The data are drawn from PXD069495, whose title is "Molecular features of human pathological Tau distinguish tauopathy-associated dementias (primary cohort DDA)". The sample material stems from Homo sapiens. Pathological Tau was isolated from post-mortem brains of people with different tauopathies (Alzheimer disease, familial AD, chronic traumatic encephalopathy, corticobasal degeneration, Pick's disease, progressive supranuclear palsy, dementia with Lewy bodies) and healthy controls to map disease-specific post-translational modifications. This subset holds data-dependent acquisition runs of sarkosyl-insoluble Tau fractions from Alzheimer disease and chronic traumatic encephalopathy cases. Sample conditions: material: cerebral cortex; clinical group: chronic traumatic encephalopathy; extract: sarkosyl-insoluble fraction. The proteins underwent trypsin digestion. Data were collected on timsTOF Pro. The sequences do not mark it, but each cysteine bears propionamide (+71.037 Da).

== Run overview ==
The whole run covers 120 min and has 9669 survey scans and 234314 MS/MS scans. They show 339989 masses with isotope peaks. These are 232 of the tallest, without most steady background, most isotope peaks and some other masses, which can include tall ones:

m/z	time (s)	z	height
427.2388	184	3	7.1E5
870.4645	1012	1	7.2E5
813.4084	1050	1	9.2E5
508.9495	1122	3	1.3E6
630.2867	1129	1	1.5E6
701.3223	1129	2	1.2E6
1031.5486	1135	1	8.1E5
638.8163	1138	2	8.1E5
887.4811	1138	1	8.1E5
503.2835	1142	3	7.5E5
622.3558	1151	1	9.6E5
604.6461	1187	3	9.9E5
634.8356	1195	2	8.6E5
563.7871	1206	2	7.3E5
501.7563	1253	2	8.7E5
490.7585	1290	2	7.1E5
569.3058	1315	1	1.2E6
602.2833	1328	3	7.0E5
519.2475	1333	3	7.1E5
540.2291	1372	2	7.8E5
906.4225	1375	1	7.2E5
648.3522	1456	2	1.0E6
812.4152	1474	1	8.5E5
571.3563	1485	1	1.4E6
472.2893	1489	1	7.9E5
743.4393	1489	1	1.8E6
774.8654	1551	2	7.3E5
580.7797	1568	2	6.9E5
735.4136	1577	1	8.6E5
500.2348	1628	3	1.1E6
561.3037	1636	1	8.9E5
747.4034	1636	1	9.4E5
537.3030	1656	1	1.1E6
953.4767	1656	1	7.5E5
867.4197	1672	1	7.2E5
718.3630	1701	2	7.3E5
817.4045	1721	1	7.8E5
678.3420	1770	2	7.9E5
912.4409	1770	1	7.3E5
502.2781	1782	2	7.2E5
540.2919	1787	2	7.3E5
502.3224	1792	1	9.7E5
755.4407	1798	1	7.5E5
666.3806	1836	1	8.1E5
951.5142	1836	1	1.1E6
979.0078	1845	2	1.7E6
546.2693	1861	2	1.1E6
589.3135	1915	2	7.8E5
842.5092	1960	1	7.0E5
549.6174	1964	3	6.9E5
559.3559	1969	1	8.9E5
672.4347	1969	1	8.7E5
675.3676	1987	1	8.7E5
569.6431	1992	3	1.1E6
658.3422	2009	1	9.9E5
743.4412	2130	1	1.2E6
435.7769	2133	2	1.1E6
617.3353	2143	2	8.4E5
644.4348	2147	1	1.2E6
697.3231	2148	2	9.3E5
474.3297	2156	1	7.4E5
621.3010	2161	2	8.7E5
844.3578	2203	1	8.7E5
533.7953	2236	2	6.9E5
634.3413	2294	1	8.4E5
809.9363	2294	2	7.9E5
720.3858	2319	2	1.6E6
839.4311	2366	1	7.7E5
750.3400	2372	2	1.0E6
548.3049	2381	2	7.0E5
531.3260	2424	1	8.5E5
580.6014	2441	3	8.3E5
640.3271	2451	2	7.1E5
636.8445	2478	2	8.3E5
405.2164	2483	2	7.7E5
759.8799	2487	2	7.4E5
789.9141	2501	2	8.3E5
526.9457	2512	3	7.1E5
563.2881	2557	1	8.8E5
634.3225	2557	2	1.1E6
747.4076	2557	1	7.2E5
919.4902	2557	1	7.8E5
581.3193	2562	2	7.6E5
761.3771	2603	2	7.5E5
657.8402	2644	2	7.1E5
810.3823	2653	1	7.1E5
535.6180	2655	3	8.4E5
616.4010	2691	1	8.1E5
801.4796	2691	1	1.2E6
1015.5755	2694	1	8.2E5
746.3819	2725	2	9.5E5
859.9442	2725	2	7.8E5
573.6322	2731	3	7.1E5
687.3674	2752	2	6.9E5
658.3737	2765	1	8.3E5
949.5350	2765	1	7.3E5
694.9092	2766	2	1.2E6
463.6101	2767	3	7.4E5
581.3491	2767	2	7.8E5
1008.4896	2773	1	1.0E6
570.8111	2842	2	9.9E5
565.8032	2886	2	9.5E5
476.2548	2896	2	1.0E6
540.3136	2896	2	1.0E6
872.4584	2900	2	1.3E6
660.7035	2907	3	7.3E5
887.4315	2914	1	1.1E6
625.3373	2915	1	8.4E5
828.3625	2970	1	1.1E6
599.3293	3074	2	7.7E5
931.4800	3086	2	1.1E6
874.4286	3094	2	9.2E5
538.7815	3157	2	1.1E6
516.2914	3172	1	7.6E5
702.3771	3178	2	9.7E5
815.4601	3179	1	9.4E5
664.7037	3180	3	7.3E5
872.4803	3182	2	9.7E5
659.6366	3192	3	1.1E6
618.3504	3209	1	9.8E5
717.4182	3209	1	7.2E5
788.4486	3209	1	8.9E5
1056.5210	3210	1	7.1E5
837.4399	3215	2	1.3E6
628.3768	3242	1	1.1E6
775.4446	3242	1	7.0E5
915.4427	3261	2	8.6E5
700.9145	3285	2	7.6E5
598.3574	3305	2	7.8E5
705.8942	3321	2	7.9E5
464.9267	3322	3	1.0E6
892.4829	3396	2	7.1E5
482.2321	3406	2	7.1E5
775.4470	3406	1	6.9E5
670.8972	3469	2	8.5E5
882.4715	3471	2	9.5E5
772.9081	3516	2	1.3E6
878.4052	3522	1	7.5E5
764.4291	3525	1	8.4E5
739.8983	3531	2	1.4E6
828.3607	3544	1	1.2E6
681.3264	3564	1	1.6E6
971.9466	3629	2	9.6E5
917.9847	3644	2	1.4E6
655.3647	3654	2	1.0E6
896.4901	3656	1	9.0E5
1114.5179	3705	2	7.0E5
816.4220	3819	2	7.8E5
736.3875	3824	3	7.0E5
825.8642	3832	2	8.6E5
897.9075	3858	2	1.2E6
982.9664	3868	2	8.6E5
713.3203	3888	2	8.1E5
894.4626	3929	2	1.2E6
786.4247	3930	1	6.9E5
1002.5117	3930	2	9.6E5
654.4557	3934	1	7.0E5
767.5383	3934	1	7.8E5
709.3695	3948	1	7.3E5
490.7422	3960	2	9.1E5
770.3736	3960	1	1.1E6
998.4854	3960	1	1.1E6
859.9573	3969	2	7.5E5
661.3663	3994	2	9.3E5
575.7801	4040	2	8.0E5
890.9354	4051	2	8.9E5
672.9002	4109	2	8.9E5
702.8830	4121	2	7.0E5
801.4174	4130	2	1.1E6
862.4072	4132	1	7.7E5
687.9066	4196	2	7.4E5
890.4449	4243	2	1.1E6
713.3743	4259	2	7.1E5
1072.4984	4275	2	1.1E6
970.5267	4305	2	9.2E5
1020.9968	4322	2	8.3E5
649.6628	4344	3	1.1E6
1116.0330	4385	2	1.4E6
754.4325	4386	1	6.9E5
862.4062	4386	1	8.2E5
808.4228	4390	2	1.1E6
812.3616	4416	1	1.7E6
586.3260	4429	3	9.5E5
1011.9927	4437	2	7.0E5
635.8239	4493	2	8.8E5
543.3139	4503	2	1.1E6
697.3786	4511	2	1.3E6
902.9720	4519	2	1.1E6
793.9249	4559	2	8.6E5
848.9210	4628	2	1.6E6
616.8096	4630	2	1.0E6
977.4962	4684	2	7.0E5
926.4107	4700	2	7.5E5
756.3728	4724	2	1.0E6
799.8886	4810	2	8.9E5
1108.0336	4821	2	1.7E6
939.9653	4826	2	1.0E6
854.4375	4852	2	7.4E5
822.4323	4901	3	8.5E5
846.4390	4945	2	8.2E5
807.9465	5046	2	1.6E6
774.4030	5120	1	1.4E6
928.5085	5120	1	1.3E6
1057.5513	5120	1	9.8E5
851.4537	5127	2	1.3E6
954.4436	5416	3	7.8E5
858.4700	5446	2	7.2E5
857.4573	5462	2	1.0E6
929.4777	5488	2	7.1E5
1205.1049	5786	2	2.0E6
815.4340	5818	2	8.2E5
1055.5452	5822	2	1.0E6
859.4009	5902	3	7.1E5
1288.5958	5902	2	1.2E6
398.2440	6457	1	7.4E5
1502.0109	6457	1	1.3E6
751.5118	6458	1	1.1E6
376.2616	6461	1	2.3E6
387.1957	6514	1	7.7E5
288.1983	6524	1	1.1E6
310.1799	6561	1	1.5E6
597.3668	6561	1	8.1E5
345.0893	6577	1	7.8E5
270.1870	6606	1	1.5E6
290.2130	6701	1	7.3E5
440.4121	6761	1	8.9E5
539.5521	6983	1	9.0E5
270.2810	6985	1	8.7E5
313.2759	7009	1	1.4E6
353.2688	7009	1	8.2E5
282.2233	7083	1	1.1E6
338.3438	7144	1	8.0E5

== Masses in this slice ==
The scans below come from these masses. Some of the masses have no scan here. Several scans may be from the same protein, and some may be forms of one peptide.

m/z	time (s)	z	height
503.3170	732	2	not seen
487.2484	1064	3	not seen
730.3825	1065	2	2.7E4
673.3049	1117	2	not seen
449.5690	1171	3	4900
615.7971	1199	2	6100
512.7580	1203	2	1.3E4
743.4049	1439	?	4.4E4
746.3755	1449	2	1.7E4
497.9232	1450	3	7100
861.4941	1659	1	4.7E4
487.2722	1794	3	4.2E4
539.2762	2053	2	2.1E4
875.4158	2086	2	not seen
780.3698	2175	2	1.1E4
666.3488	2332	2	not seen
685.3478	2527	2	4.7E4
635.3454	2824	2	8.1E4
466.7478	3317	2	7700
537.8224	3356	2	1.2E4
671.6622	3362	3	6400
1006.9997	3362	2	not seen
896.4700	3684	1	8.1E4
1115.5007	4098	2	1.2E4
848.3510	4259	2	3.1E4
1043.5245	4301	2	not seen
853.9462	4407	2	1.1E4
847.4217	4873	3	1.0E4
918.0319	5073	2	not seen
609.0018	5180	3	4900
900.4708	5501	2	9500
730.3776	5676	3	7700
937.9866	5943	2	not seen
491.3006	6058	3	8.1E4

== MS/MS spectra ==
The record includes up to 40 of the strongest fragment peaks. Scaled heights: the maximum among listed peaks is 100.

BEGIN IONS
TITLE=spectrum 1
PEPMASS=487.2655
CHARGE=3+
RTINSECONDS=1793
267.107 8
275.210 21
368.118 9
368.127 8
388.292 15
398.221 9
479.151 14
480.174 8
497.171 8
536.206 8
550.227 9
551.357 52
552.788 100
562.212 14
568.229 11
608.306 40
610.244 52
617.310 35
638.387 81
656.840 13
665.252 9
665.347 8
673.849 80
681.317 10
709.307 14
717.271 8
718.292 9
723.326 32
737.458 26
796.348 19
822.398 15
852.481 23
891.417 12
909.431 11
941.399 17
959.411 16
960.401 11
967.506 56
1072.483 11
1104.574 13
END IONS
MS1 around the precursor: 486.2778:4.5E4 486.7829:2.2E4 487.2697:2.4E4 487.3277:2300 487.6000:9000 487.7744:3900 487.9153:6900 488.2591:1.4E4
Marked peaks:
y2 +KK	275.210
y3 +L	388.292
y4 +Y	551.357
y5 +S	638.387
y6 +V	737.458
y7 +D	852.481
y8 +D	967.506
y9 +H	1104.574
y9^2+	552.788
y10^2+ +E	617.310
y11^2+ +L	673.849
b5	608.306
b6 +D	723.326
b7 +V	822.398
b8 +S	909.431
b9 +Y	1072.483
y11-NH3^2+	665.347
b8-H2O	891.417
EH internal	267.107
HDD internal	368.118
Sequences that fit:
1. ILEHDDVSYLKK 99%
From: Ganglioside-induced differentiation-associated protein 1-like 1 (GDAP1L1, Q96MZ0)

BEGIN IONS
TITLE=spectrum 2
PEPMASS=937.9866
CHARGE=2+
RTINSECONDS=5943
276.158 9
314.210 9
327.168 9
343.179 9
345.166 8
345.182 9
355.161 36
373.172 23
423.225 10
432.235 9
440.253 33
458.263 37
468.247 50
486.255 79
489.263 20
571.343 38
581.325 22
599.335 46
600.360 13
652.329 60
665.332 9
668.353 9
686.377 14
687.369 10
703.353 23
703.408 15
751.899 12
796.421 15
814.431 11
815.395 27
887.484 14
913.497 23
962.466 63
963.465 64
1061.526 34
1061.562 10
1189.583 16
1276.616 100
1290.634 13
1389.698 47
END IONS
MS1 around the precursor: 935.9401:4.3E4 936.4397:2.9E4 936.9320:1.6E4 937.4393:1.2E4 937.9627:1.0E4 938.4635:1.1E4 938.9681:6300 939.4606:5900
Marked peaks:
y4	489.263
y5 +Y	652.329
y6 +Y	815.395
y7 +F	962.466
y8 +V	1061.526
y9 +Q	1189.583
y10 +S	1276.616
y11 +I	1389.698
y12^2+ +L	751.899
b4	373.172
b5 +L	486.255
b6 +I	599.335
b7 +S	686.377
b8 +Q	814.431
b9 +V	913.497
b4-H2O	355.161
b5-H2O	468.247
b6-H2O	581.325
b7-H2O	668.353
b8-H2O	796.421
a5	458.263
a6	571.343
y7 iso1	963.465
Sequences that fit:
1. N[Deamidated]GLSLISQVFYYQDVK 98%
From: E3 ubiquitin-protein ligase UBR1 (UBR1, Q8IWV7)

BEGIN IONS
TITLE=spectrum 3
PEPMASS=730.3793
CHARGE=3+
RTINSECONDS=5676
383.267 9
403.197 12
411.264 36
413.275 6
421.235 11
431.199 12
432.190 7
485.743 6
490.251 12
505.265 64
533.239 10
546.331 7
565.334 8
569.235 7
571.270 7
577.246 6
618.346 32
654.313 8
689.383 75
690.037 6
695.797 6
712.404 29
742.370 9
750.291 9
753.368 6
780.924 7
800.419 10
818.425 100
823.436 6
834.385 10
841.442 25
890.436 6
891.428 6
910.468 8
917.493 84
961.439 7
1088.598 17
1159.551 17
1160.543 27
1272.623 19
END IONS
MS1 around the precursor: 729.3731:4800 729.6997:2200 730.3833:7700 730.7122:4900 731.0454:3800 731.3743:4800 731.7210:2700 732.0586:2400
Marked peaks:
y5	505.265
y6 +L	618.346
y7 +A	689.383
y8 +E	818.425
y9 +V	917.493
b4	411.264
b6 +PG	565.334
b7 +F	712.404
b8 +E	841.442
b11 +CSG	1159.551
b12 +I	1272.623
y8-H2O	800.419
b8-H2O	823.436
a4	383.267
CSGI internal	432.190
Sequences that fit:
1. TPLVPGFECSGIVEALGDSVK 99%
From: Synaptic vesicle membrane protein VAT-1 homolog-like (VAT1L, Q9HCJ6)

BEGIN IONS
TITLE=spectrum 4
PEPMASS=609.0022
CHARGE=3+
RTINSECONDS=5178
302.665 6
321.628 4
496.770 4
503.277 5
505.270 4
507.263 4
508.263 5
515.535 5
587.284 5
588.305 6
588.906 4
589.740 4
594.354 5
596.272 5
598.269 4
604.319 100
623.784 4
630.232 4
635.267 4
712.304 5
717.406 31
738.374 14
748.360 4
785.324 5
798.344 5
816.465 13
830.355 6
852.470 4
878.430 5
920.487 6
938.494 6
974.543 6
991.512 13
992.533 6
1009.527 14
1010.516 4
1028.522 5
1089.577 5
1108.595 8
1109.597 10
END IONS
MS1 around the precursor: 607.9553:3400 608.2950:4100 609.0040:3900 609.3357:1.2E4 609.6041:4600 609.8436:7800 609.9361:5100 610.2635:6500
Marked peaks:
y4	507.263
y5 +P	604.319
y5^2+	302.665
y6 +I	717.406
y7 +V	816.465
y9 +SA	974.543
b7	738.374
b9 +LS	938.494
b10 +A	1009.527
b10^2+	505.270
b11 +V	1108.595
y5-NH3	587.284
b9-H2O	920.487
b10-H2O	991.512
b11 iso1	1109.597
Sequences that fit:
1. GDIHTTLLSAVIPNAFR 90%
From: Ganglioside-induced differentiation-associated protein 1-like 1 (GDAP1L1, Q96MZ0)

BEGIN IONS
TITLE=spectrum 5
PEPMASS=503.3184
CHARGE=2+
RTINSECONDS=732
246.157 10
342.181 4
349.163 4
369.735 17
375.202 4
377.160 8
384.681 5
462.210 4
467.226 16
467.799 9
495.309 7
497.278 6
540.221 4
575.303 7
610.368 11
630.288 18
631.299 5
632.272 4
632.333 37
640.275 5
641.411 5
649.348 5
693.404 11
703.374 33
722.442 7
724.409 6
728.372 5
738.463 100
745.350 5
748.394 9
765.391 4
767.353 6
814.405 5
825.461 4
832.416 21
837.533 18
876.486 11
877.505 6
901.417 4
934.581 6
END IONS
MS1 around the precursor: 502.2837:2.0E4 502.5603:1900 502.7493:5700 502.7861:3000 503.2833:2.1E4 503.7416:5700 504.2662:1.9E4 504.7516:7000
Marked peaks: no assignments
Sequences that fit: none found

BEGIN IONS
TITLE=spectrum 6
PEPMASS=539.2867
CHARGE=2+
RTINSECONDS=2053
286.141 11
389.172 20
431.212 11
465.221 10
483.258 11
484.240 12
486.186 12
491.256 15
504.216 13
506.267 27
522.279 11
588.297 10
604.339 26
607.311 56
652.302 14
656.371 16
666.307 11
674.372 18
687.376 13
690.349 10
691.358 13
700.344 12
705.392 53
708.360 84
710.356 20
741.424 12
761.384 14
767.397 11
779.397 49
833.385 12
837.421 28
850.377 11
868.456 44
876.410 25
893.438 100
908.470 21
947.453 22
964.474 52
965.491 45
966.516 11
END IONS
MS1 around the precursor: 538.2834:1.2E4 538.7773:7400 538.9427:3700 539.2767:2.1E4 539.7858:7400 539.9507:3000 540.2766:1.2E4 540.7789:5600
Marked peaks:
y4	506.267
y5 +T	607.311
y6 +T	708.360
y7 +A	779.397
y8 +N	893.438
y9 +A	964.474
y6-H2O	690.349
y7-H2O	761.384
y8-NH3	876.410
y9-NH3	947.453
TTDL internal	431.212
Sequences that fit:
1. LANATTDLMK 99%
From: Ganglioside-induced differentiation-associated protein 1-like 1 (GDAP1L1, Q96MZ0)

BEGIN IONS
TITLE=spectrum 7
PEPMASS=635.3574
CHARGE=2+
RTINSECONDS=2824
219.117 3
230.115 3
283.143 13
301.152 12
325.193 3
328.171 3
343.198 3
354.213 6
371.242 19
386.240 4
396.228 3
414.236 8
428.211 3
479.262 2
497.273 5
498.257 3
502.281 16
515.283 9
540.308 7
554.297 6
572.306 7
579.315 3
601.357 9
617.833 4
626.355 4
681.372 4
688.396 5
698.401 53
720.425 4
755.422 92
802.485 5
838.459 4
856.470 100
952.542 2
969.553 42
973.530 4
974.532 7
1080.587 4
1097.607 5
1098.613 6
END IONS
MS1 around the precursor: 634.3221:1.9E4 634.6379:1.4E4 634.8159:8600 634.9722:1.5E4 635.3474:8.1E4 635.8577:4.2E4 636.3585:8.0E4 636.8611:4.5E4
Marked peaks:
y3 +PVR	371.242
y4 +M	502.281
y5 +V	601.357
y6 +P	698.401
y7 +G	755.422
y8 +T	856.470
y9 +L	969.553
y10 +Q	1097.607
b3 +ATQ	301.152
b4 +L	414.236
b5 +T	515.283
b6 +G	572.306
y3-NH3	354.213
y6-NH3	681.372
y8-H2O	838.459
y9-NH3	952.542
y10-NH3	1080.587
y10-H2O^2+	540.308
b3-H2O	283.143
b4-H2O	396.228
b5-H2O	497.273
b5-NH3	498.257
b6-H2O	554.297
a4	386.240
prec-H2O^2+	626.355
TQ internal	230.115
PVM internal	328.171
TQL internal	343.198
y10 iso1	1098.613
Sequences that fit:
1. ATQLTGPVMPVR 99%
From: Large ribosomal subunit protein eL13 (RPL13, P26373)

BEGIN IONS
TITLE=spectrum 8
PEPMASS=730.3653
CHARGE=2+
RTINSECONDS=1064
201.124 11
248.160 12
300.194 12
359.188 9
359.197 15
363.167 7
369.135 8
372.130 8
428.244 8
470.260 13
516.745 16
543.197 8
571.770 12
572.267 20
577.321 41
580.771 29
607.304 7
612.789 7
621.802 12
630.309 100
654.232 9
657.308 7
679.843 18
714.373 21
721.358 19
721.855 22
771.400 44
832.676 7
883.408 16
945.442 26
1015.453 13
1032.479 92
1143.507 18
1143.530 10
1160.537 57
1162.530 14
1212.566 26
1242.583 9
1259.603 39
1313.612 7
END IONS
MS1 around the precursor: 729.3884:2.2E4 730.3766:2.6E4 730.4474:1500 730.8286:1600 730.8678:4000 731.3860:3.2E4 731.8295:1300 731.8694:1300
Marked peaks:
y2 +TK	248.160
y5 +SLE	577.321
y6 +H	714.373
y7 +G	771.400
y8 +C	945.442
y9 +S	1032.479
y9^2+	516.745
y10 +Q	1160.537
y10^2+	580.771
y11 +V	1259.603
y11^2+	630.309
y12^2+ +V	679.843
b2 +TV	201.124
b3 +V	300.194
b4 +Q	428.244
b8	883.408
b11 +SLE	1212.566
b12 +T	1313.612
b12^2+	657.308
y3-H2O	359.188
y9-NH3	1015.453
y10-NH3	1143.507
y10-H2O^2+	571.770
y10-NH3^2+	572.267
y11-NH3	1242.583
y11-NH3^2+	621.802
prec-H2O^2+	721.358
prec-NH3^2+	721.855
CGH internal	369.135
Sequences that fit:
1. TVVQSCGHSLETK 99%
From: E3 ubiquitin-protein ligase UBR1 (UBR1, Q8IWV7)

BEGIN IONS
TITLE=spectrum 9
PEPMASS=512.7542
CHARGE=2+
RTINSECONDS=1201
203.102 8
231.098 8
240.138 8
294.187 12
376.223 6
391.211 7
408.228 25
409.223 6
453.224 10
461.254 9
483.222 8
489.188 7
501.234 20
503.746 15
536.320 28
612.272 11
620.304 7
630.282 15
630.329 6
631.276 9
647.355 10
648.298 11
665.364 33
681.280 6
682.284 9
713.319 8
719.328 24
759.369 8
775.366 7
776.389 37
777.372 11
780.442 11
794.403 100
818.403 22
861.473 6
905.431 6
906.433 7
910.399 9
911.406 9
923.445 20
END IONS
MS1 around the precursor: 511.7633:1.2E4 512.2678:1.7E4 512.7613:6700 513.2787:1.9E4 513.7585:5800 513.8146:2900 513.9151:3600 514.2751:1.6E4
Marked peaks:
y2 +FK	294.187
y3 +N	408.228
y4 +K	536.320
y5 +E	665.364
y6 +E	794.403
y7 +E	923.445
b2 +TE	231.098
b4 +EE	489.188
y5-H2O	647.355
y6-H2O	776.389
y6-NH3	777.372
y7-H2O	905.431
y7-NH3	906.433
y7-H2O^2+	453.224
b6-H2O	713.319
a2	203.102
prec-H2O^2+	503.746
EEKN internal	501.234
Sequences that fit:
1. TEEEKNFK 99%
From: Large ribosomal subunit protein eL13 (RPL13, P26373)

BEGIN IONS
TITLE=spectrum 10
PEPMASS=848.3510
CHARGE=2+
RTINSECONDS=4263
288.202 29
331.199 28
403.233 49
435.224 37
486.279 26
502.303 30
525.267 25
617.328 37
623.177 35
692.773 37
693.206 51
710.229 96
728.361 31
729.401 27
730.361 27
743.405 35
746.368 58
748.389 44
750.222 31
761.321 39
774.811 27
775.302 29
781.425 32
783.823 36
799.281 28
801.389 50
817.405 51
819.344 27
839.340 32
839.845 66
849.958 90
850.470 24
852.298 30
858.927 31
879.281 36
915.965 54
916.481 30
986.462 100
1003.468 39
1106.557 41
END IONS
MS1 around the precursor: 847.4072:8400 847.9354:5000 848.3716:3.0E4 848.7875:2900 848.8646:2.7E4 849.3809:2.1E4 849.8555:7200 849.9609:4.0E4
Marked peaks: no assignments
Sequences that fit: unknown

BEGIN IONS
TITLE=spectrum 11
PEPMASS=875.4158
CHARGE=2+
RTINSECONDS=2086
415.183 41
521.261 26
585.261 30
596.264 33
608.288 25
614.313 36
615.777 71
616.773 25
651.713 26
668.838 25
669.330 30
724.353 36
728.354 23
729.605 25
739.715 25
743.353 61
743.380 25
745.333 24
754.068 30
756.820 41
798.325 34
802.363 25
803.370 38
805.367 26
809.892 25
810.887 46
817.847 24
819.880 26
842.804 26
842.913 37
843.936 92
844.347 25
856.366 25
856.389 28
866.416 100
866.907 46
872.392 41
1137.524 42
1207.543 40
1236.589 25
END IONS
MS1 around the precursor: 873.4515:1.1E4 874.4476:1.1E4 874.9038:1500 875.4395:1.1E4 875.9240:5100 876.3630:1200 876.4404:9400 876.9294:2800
Marked peaks:
y10	1207.543
y14^2+	810.887
b4	415.183
b6 +KA	614.313
b7 +E	743.353
b8 +E	872.392
b11^2+ +TEQ	615.777
b14^2+ +MIE	802.363
prec-H2O^2+	866.416
prec-NH3^2+	866.907
Sequences that fit:
1. EGVEKAEETEQMIEK 99%
From: Synaptic vesicle membrane protein VAT-1 homolog-like (VAT1L, Q9HCJ6)

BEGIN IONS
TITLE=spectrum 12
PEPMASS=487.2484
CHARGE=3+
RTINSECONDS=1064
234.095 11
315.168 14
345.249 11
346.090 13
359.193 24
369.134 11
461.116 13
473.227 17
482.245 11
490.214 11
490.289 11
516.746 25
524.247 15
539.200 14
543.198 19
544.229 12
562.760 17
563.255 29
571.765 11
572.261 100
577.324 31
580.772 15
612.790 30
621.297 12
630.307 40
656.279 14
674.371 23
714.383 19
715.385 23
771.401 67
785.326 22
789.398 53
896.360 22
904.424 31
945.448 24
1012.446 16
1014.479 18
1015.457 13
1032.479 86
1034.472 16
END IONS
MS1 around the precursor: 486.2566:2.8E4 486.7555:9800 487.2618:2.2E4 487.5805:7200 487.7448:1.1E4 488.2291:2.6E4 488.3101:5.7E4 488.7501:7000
Same neutral mass as scan 8, in a different charge state and at about the same time. Recurring here: scan 8's y5, y6, y7, y8, y9, y9^2+, y10^2+ and y11^2+.
Marked peaks:
y4	490.289
y5 +S	577.324
y6 +H	714.383
y7 +G	771.401
y8 +C	945.448
y8^2+	473.227
y9 +S	1032.479
y9^2+	516.746
y10^2+ +Q	580.772
y11^2+ +V	630.307
y3-H2O	359.193
y9-H2O	1014.479
y9-NH3	1015.457
y10-H2O^2+	571.765
y10-NH3^2+	572.261
y11-H2O^2+	621.297
VQS internal	315.168
CGH internal	369.134
Sequences that fit:
1. TVVQSCGHSLETK 99%
From: E3 ubiquitin-protein ligase UBR1 (UBR1, Q8IWV7)

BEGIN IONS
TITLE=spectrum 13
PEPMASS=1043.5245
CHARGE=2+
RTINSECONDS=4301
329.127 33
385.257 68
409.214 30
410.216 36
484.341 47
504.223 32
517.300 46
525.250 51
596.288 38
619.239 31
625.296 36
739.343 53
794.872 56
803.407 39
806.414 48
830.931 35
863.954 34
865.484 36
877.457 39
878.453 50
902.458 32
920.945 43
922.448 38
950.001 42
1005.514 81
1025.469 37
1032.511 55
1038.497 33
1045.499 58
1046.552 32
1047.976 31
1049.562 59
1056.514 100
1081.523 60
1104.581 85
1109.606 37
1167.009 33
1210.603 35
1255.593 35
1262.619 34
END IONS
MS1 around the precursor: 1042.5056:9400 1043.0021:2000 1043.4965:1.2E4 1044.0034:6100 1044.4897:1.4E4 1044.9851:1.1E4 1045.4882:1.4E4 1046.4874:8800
Marked peaks:
y4	525.250
y5 +A	596.288
y7 +PL	806.414
y8 +A	877.457
y9 +Q	1005.514
y10 +V	1104.581
y16^2+	803.407
b6	625.296
b7 +N	739.343
b11	1081.523
b13-H2O	1262.619
Sequences that fit:
1. FVYAGSNSGVVQAPLAFCGK 90%
From: Semaphorin-4D (SEMA4D, Q92854)

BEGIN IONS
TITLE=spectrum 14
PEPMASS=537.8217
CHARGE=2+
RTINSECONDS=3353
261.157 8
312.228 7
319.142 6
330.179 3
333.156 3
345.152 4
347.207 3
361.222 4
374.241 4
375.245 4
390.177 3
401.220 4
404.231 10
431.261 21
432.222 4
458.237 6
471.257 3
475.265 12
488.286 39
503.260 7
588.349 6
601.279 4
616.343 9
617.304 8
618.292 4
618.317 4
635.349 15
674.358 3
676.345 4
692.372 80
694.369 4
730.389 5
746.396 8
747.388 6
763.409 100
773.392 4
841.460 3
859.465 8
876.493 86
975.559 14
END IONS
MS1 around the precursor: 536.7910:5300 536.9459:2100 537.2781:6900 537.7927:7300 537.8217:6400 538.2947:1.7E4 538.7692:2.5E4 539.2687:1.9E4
Marked peaks:
y2 +NK	261.157
y3 +L	374.241
y4 +G	431.261
y5 +G	488.286
y6 +F	635.349
y7 +G	692.372
y8 +A	763.409
y9 +L	876.493
y10 +V	975.559
b3 +VVL	312.228
y5-NH3	471.257
y9-NH3	859.465
GFGG internal	319.142
AGFG internal	333.156
Sequences that fit:
1. VVLAGFGGLNK 99%
From: Synaptic vesicle membrane protein VAT-1 homolog-like (VAT1L, Q9HCJ6)

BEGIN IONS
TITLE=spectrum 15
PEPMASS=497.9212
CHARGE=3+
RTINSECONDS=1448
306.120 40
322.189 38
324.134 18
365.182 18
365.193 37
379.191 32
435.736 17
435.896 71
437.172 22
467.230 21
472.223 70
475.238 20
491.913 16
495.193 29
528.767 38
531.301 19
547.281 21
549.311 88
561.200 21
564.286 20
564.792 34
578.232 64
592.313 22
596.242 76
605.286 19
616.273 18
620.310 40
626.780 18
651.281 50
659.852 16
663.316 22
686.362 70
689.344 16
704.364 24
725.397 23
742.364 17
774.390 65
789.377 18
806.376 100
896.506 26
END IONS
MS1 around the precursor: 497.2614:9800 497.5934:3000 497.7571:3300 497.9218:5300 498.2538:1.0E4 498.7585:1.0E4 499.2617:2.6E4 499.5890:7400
Marked peaks:
y3 +MSK	365.182
y5 +LA	549.311
y6 +H	686.362
y8 +PL	896.506
y12^3+	435.896
b3 +GEH	324.134
b5 +GN	495.193
b6 +T	596.242
b8 +PL	806.376
b9^2+ +H	472.223
b10^2+ +L	528.767
b11^2+ +A	564.286
y5-H2O	531.301
b3-H2O	306.120
b6-H2O	578.232
prec-H2O^3+	491.913
HLA internal	322.189
Sequences that fit:
1. GEHGNTPLHLAMSK 99%
From: 85/88 kDa calcium-independent phospholipase A2 (PLA2G6, O60733)

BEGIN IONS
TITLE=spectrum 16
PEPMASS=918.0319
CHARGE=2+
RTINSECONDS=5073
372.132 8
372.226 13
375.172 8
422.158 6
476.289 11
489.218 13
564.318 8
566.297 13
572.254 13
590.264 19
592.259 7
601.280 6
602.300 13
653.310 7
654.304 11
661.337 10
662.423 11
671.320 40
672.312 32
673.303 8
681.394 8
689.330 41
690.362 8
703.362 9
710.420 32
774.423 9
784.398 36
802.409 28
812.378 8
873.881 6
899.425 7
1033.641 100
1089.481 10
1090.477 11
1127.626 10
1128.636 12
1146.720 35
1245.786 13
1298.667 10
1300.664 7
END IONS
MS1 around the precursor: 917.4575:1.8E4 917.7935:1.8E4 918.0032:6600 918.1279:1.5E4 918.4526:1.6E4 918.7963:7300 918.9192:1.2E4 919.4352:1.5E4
Marked peaks:
y3 +PQK	372.226
y6 +PLQ	710.420
y9 +PII	1033.641
y10 +I	1146.720
y11 +V	1245.786
b3 +SLC	375.172
b4 +N	489.218
b5 +T	590.264
b6 +V	689.330
b7 +I	802.409
b5-H2O	572.254
b6-H2O	671.320
b6-NH3	672.312
b7-H2O	784.398
a6	661.337
a7	774.423
PLQPQ internal	564.318
PIIPLQ internal	662.423
Sequences that fit:
1. SLCNTVIPIIPLQPQK 90%
From: E3 ubiquitin-protein ligase UBR1 (UBR1, Q8IWV7)

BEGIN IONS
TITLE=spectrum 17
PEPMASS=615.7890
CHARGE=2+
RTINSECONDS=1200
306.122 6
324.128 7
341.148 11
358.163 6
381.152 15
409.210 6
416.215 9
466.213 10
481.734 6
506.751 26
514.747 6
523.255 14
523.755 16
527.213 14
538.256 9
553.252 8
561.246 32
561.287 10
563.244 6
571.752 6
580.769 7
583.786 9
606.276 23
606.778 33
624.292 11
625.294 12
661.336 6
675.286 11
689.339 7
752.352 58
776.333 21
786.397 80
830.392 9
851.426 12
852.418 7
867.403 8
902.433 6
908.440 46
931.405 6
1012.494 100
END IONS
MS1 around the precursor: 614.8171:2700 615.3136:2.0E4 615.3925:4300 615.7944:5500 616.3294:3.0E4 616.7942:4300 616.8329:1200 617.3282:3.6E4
Marked peaks:
y5	561.287
y6 +Q	689.339
y7 +P	786.397
y9 +PE	1012.494
y9^2+	506.751
y10-NH3^2+	571.752
prec-CH4SO^2+	583.786
prec-H2O^2+	606.778
Sequences that fit:
1. AM[Oxidation]PEPQDGELK 90%
From: Synaptic vesicle membrane protein VAT-1 homolog-like (VAT1L, Q9HCJ6)

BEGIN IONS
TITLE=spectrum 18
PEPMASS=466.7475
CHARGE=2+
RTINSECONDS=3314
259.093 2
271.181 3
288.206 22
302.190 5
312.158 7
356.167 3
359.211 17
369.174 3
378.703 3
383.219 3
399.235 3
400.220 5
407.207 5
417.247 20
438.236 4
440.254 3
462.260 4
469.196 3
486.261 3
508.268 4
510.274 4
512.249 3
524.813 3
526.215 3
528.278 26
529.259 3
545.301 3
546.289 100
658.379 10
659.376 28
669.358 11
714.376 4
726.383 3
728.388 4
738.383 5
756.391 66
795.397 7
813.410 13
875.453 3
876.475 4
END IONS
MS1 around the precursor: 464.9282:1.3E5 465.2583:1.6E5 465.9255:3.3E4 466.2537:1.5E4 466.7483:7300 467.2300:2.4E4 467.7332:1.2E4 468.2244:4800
Marked peaks:
y2 +LR	288.206
y3 +E	417.247
y4 +E	546.289
y5 +L	659.376
y6 +S[Dehydrated]	728.388
y7 +F	875.453
y7^2+	438.236
y2-NH3	271.181
y3-H2O	399.235
y3-NH3	400.220
y4-H2O	528.278
y4-NH3	529.259
EE internal	259.093
S[Dehydrated]LE internal	312.158
Sequences that fit:
1. GFS[Dehydrated]LEELR 90%
From: Large ribosomal subunit protein eL13 (RPL13, P26373)

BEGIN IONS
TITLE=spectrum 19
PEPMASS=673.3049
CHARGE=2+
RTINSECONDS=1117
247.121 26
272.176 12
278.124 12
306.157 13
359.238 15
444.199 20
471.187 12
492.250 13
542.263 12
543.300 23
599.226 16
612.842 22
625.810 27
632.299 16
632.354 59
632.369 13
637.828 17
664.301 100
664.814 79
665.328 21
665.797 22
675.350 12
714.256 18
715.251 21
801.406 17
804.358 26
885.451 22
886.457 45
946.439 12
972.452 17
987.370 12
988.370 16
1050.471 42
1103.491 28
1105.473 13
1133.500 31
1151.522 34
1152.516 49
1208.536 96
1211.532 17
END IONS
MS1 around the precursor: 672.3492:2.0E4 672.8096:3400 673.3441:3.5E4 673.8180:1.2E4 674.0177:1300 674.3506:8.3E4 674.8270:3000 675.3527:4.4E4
Marked peaks:
y3 +LAR	359.238
y5 +CV	632.354
y8 +CED	1050.471
y9 +T	1151.522
y10 +G	1208.536
b5	599.226
b6 +D	714.256
b8 +CV	987.370
y9-H2O	1133.500
b3-H2O	278.124
prec-H2O^2+	664.301
Sequences that fit:
1. HGTCEDCVLAR 99%
From: Semaphorin-4D (SEMA4D, Q92854)

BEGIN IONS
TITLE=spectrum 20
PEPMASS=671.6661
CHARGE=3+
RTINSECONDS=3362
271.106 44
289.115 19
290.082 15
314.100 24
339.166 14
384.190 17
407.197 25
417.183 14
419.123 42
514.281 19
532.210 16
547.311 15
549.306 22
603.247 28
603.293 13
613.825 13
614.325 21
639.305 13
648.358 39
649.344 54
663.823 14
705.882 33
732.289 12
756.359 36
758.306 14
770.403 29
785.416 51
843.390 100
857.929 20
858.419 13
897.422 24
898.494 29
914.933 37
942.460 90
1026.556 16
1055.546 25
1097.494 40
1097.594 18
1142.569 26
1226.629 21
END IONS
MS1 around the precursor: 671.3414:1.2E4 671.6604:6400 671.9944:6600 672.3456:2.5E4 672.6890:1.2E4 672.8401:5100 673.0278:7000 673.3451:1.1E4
Marked peaks:
y5	547.311
y6 +T	648.358
y7 +H	785.416
y8 +L	898.494
y9 +Q	1026.556
y10 +A	1097.594
y10^2+	549.306
y11 +E	1226.629
y11^2+	613.825
y12^2+ +A	649.344
y13^2+ +L	705.882
y14^2+ +E	770.403
y16^2+ +DC	914.933
b5	603.247
b10-H2O	1097.494
CEL internal	417.183
DCE internal	419.123
LDCE internal	532.210
Sequences that fit:
1. ALDCELAEAQLHTTAIDK 99%
From: E3 ubiquitin-protein ligase UBR1 (UBR1, Q8IWV7)

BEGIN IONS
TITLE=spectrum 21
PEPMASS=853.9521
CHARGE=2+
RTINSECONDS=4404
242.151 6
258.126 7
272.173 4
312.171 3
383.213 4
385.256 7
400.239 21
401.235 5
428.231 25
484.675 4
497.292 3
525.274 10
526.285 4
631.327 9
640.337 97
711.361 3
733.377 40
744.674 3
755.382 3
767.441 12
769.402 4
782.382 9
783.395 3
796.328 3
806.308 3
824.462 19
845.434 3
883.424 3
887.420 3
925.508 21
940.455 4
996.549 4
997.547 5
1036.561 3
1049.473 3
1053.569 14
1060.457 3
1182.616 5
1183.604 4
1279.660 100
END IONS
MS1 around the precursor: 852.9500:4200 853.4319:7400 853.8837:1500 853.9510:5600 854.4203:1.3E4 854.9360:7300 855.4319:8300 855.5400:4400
Marked peaks: no assignments
Sequences that fit: unknown

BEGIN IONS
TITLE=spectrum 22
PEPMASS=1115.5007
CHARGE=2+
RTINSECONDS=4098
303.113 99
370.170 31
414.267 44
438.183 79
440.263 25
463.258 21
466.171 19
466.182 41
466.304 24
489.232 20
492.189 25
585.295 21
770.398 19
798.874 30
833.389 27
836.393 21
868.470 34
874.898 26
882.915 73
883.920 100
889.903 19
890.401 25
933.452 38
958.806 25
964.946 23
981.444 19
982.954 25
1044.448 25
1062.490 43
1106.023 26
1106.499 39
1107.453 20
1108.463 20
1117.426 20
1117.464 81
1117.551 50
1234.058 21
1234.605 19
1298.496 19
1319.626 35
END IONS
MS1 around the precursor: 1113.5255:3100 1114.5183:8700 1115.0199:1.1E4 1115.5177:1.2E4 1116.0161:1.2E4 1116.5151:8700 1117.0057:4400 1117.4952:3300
Marked peaks:
y4	414.267
y14^2+	798.874
y16^2+ +PA	882.915
b3 +GCA	303.113
b4 +Y	466.171
prec-H2O^2+	1106.499
PYLD internal	489.232
Sequences that fit:
1. GCAYPAPYLDEYGETDPGLK 60%
From: E3 ubiquitin-protein ligase UBR1 (UBR1, Q8IWV7), if the peptide is right

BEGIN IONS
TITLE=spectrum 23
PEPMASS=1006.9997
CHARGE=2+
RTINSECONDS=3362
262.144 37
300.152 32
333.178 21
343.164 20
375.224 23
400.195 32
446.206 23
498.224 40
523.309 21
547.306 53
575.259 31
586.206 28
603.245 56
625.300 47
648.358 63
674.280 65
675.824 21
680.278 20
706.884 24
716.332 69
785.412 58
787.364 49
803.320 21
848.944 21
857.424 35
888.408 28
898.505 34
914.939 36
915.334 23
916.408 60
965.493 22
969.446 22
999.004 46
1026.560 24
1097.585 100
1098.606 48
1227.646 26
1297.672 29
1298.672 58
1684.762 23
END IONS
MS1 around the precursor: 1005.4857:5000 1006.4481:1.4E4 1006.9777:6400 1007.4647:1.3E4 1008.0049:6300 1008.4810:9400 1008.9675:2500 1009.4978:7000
The same neutral mass as scan 20, in a different charge state and at about the same time. The peaks in common include that scan's b5, y5, y6, y7, y8, y9, y10 and y16^2+.
Marked peaks:
y2 +DK	262.144
y3 +I	375.224
y5 +TA	547.306
y6 +T	648.358
y7 +H	785.412
y8 +L	898.505
y9 +Q	1026.560
y10 +A	1097.585
y12 +AE	1297.672
y15^2+ +CEL	857.424
y16^2+ +D	914.939
b3 +ALD	300.152
b5 +CE	603.245
b6 +L	716.332
b7 +A	787.364
b8 +E	916.408
b9-H2O	969.446
a8	888.408
Sequences that fit:
1. ALDCELAEAQLHTTAIDK 99%
From: E3 ubiquitin-protein ligase UBR1 (UBR1, Q8IWV7)

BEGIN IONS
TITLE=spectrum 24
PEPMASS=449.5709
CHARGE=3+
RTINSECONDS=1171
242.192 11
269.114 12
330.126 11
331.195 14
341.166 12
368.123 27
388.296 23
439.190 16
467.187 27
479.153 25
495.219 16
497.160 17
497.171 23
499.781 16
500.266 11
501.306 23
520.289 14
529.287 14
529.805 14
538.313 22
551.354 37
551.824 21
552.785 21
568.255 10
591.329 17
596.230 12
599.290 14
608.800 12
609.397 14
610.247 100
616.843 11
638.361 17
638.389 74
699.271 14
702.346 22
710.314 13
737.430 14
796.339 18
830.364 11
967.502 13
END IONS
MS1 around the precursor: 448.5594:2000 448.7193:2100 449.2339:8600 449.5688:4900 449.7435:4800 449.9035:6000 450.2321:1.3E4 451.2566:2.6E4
Compared with scan 1, this peptide measures about 113.08 Da lighter. Shared peaks include scan 1's y3, y4, y5, y8 and y9^2+. Shifted by that mass: scan 1's b5 to 495.219 (b4 here), b6 to 610.247 (b5 here), b8 to 796.339 (b7 here).
Marked peaks:
y3 +LKK	388.296
y4 +Y	551.354
y5 +S	638.389
y8 +DDV	967.502
y9^2+ +H	552.785
b4	495.219
b5 +D	610.247
b7 +VS	796.339
y10-NH3^2+	608.800
DDV internal	330.126
HDDV internal	467.187
EHDD internal	497.160
Sequences that fit:
1. LEHDDVSYLKK 99%
From: Ganglioside-induced differentiation-associated protein 1-like 1 (GDAP1L1, Q96MZ0)

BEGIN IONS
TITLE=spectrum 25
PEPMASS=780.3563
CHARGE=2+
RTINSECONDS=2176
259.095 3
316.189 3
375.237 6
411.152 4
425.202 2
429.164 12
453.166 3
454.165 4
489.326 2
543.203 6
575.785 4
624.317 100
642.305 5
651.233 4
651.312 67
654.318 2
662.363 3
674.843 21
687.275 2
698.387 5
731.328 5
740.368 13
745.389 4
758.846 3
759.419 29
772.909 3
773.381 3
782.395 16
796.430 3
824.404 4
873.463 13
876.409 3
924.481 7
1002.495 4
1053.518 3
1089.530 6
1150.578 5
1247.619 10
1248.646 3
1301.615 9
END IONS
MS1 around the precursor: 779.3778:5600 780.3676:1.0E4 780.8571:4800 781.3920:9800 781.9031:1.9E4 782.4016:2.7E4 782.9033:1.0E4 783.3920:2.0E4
Marked peaks:
y3 +ISR	375.237
y5 +CL	662.363
y6 +P	759.419
y7 +N	873.463
y8 +E	1002.495
y9 +S	1089.530
y11 +PD	1301.615
y11^2+	651.312
b2 +EE	259.095
y11-H2O^2+	642.305
b4-H2O	453.166
EPDS internal	429.164
PDSEN internal	543.203
Sequences that fit:
1. EEPDSENPCLISR 99%
From: E3 ubiquitin-protein ligase UBR1 (UBR1, Q8IWV7)

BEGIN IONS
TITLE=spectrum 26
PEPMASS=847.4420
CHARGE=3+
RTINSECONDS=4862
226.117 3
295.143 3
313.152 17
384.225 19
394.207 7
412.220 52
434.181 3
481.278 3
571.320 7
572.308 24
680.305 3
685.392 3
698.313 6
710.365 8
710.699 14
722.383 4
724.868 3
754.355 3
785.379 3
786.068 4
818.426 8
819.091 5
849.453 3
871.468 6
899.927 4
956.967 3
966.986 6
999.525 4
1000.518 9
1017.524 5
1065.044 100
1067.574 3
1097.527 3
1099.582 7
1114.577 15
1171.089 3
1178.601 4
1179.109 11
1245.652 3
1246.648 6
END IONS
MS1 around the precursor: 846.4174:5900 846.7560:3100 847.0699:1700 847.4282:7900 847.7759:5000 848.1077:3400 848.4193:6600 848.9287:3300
Marked peaks:
y12^2+	722.383
y16^2+	966.986
y18^2+ +PV	1065.044
y19^2+ +V	1114.577
y20^2+ +Q	1178.601
y21^3+ +P	818.426
b3 +SPQ	313.152
b4 +V	412.220
b10	1097.527
b3-H2O	295.143
b4-H2O	394.207
a4	384.225
PQ internal	226.117
y20^2+ iso1	1179.109
Sequences that fit:
1. SPQVPVTCVDVFRPSNPWELAK 60%
From: 85/88 kDa calcium-independent phospholipase A2 (PLA2G6, O60733), if the peptide is right

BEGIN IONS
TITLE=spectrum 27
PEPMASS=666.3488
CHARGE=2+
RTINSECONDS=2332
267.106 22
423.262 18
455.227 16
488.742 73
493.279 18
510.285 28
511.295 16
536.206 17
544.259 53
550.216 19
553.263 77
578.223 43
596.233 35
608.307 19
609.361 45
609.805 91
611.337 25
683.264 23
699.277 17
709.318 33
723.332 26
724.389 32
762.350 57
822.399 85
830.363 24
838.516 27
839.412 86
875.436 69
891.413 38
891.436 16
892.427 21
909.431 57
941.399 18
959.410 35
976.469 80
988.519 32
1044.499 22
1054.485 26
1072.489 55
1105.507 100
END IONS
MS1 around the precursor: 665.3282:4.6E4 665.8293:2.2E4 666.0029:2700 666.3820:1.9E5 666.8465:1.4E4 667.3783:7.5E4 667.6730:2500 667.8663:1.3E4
Compared with scan 1, this peptide measures about 128.09 Da lighter. The peaks in common include that scan's b5, b6, b7, b8 and b9. Moved by the same mass: scan 1's y4 to 423.262 (y3 here), y6 to 609.361 (y5 here), y7 to 724.389 (y6 here), y8 to 839.412 (y7 here), y9 to 976.469 (y8 here).
Marked peaks:
y3 +YLK	423.262
y5 +VS	609.361
y6 +D	724.389
y7 +D	839.412
y8 +H	976.469
y8^2+	488.742
y9 +E	1105.507
y9^2+	553.263
y10^2+ +L	609.805
b4	493.279
b5 +D	608.307
b6 +D	723.332
b7 +V	822.399
b8 +S	909.431
b9 +Y	1072.489
y9-H2O^2+	544.259
b8-H2O	891.413
b9-H2O	1054.485
a9	1044.499
Sequences that fit:
1. ILEHDDVSYLK 99%
From: Ganglioside-induced differentiation-associated protein 1-like 1 (GDAP1L1, Q96MZ0)

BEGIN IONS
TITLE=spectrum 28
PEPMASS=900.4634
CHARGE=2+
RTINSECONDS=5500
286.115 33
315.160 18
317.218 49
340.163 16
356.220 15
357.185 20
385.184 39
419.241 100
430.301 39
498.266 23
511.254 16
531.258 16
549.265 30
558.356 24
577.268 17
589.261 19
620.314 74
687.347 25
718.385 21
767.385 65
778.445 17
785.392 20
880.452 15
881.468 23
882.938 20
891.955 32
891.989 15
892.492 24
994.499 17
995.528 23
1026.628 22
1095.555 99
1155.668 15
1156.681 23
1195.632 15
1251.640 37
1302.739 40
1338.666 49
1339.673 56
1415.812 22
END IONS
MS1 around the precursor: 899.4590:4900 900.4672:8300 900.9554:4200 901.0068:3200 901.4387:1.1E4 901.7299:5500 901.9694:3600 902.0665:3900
Marked peaks:
y3 +PFR	419.241
y5 +SN	620.314
y6 +F	767.385
y7 +L	880.452
y8 +N	994.499
y9 +T	1095.555
y11 +GV	1251.640
y12 +S	1338.666
b3 +VNT	315.160
b5 +FS	549.265
y14-NH3^2+	785.392
b5-H2O	531.258
b6-NH3	589.261
b7-H2O	687.347
prec-NH3^2+	891.955
y12 iso1	1339.673
Sequences that fit:
1. VNTFSGVTNLFSNPFR 99%
From: 85/88 kDa calcium-independent phospholipase A2 (PLA2G6, O60733)

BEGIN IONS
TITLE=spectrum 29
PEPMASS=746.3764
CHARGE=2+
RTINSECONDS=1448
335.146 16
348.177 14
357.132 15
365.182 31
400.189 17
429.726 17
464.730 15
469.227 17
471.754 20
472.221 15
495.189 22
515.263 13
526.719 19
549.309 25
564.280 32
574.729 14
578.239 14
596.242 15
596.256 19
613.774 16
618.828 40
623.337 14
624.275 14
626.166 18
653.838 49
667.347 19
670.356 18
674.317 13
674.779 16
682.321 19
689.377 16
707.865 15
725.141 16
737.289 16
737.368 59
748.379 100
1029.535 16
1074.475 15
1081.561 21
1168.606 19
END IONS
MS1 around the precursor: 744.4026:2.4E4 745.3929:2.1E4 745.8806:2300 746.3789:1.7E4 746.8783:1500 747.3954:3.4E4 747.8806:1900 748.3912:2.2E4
The same neutral mass as scan 15, at another charge and at about the same time. The peaks in common include scan 15's b5, b6, b9^2+, b11^2+, y3 and y5.
Marked peaks:
y3 +MSK	365.182
y5 +LA	549.309
y11	1168.606
b5	495.189
b6 +T	596.242
b9^2+ +PLH	472.221
b11^2+ +LA	564.280
b6-H2O	578.239
prec-H2O^2+	737.368
Sequences that fit:
1. GEHGNTPLHLAMSK 90%
From: 85/88 kDa calcium-independent phospholipase A2 (PLA2G6, O60733)

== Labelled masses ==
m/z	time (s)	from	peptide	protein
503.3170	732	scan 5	no label	-
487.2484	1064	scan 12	TVVQSCGHSLETK	UBR1
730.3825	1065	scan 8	TVVQSCGHSLETK	UBR1
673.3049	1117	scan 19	HGTCEDCVLAR	SEMA4D
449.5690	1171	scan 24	LEHDDVSYLKK	GDAP1L1
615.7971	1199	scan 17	AM[Oxidation]PEPQDGELK	VAT1L
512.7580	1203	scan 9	TEEEKNFK	RPL13
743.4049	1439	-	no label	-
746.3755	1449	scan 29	GEHGNTPLHLAMSK	PLA2G6
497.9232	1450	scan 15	GEHGNTPLHLAMSK	PLA2G6
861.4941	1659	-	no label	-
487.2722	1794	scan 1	ILEHDDVSYLKK	GDAP1L1
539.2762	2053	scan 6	LANATTDLMK	GDAP1L1
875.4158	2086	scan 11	EGVEKAEETEQMIEK	VAT1L
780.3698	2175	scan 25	EEPDSENPCLISR	UBR1
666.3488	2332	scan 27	ILEHDDVSYLK	GDAP1L1
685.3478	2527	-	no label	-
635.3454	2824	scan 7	ATQLTGPVMPVR	RPL13
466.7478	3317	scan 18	GFS[Dehydrated]LEELR	RPL13
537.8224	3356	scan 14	VVLAGFGGLNK	VAT1L
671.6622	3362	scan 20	ALDCELAEAQLHTTAIDK	UBR1
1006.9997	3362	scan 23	ALDCELAEAQLHTTAIDK	UBR1
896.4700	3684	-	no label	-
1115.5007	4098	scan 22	GCAYPAPYLDEYGETDPGLK (uncertain)	UBR1, if the peptide is right
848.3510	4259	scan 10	no label	-
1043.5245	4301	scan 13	FVYAGSNSGVVQAPLAFCGK	SEMA4D
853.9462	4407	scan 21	no label	-
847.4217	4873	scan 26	SPQVPVTCVDVFRPSNPWELAK (uncertain)	PLA2G6, if the peptide is right
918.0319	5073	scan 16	SLCNTVIPIIPLQPQK	UBR1
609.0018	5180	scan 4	GDIHTTLLSAVIPNAFR	GDAP1L1
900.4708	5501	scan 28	VNTFSGVTNLFSNPFR	PLA2G6
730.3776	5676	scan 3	TPLVPGFECSGIVEALGDSVK	VAT1L
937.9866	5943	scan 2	N[Deamidated]GLSLISQVFYYQDVK	UBR1
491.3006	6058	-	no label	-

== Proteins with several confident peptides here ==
- Scans 1, 4, 6, 24 and 27: 5 peptides of Ganglioside-induced differentiation-associated protein 1-like 1 (GDAP1L1, Q96MZ0). These scans cover residues 185-194, 218-229 and 316-332 of its 367 residues.
- Scans 2, 8, 12, 16, 20, 23 and 25: 5 peptides of E3 ubiquitin-protein ligase UBR1 (UBR1, Q8IWV7). These scans cover residues 248-265, 342-354, 584-596, 667-682 and 1202-1217 of its 1749 residues. Scan 22 may belong here too.
- Scans 3, 11, 14 and 17: 4 peptides of Synaptic vesicle membrane protein VAT-1 homolog-like (VAT1L, Q9HCJ6). These scans cover residues 4-18, 45-55, 62-72 and 98-118 of its 419 residues.
- Scans 7, 9 and 18: 3 peptides of Large ribosomal subunit protein eL13 (RPL13, P26373). These scans cover residues 75-82, 147-158 and 170-177 of its 211 residues.
- Scans 13 and 19: 2 peptides of Semaphorin-4D (SEMA4D, Q92854). These scans cover residues 486-516 of its 862 residues.
- Scans 15, 28 and 29: 2 peptides of 85/88 kDa calcium-independent phospholipase A2 (PLA2G6, O60733). These scans cover residues 8-23 and 347-360 of its 806 residues. Scan 26 may belong here too.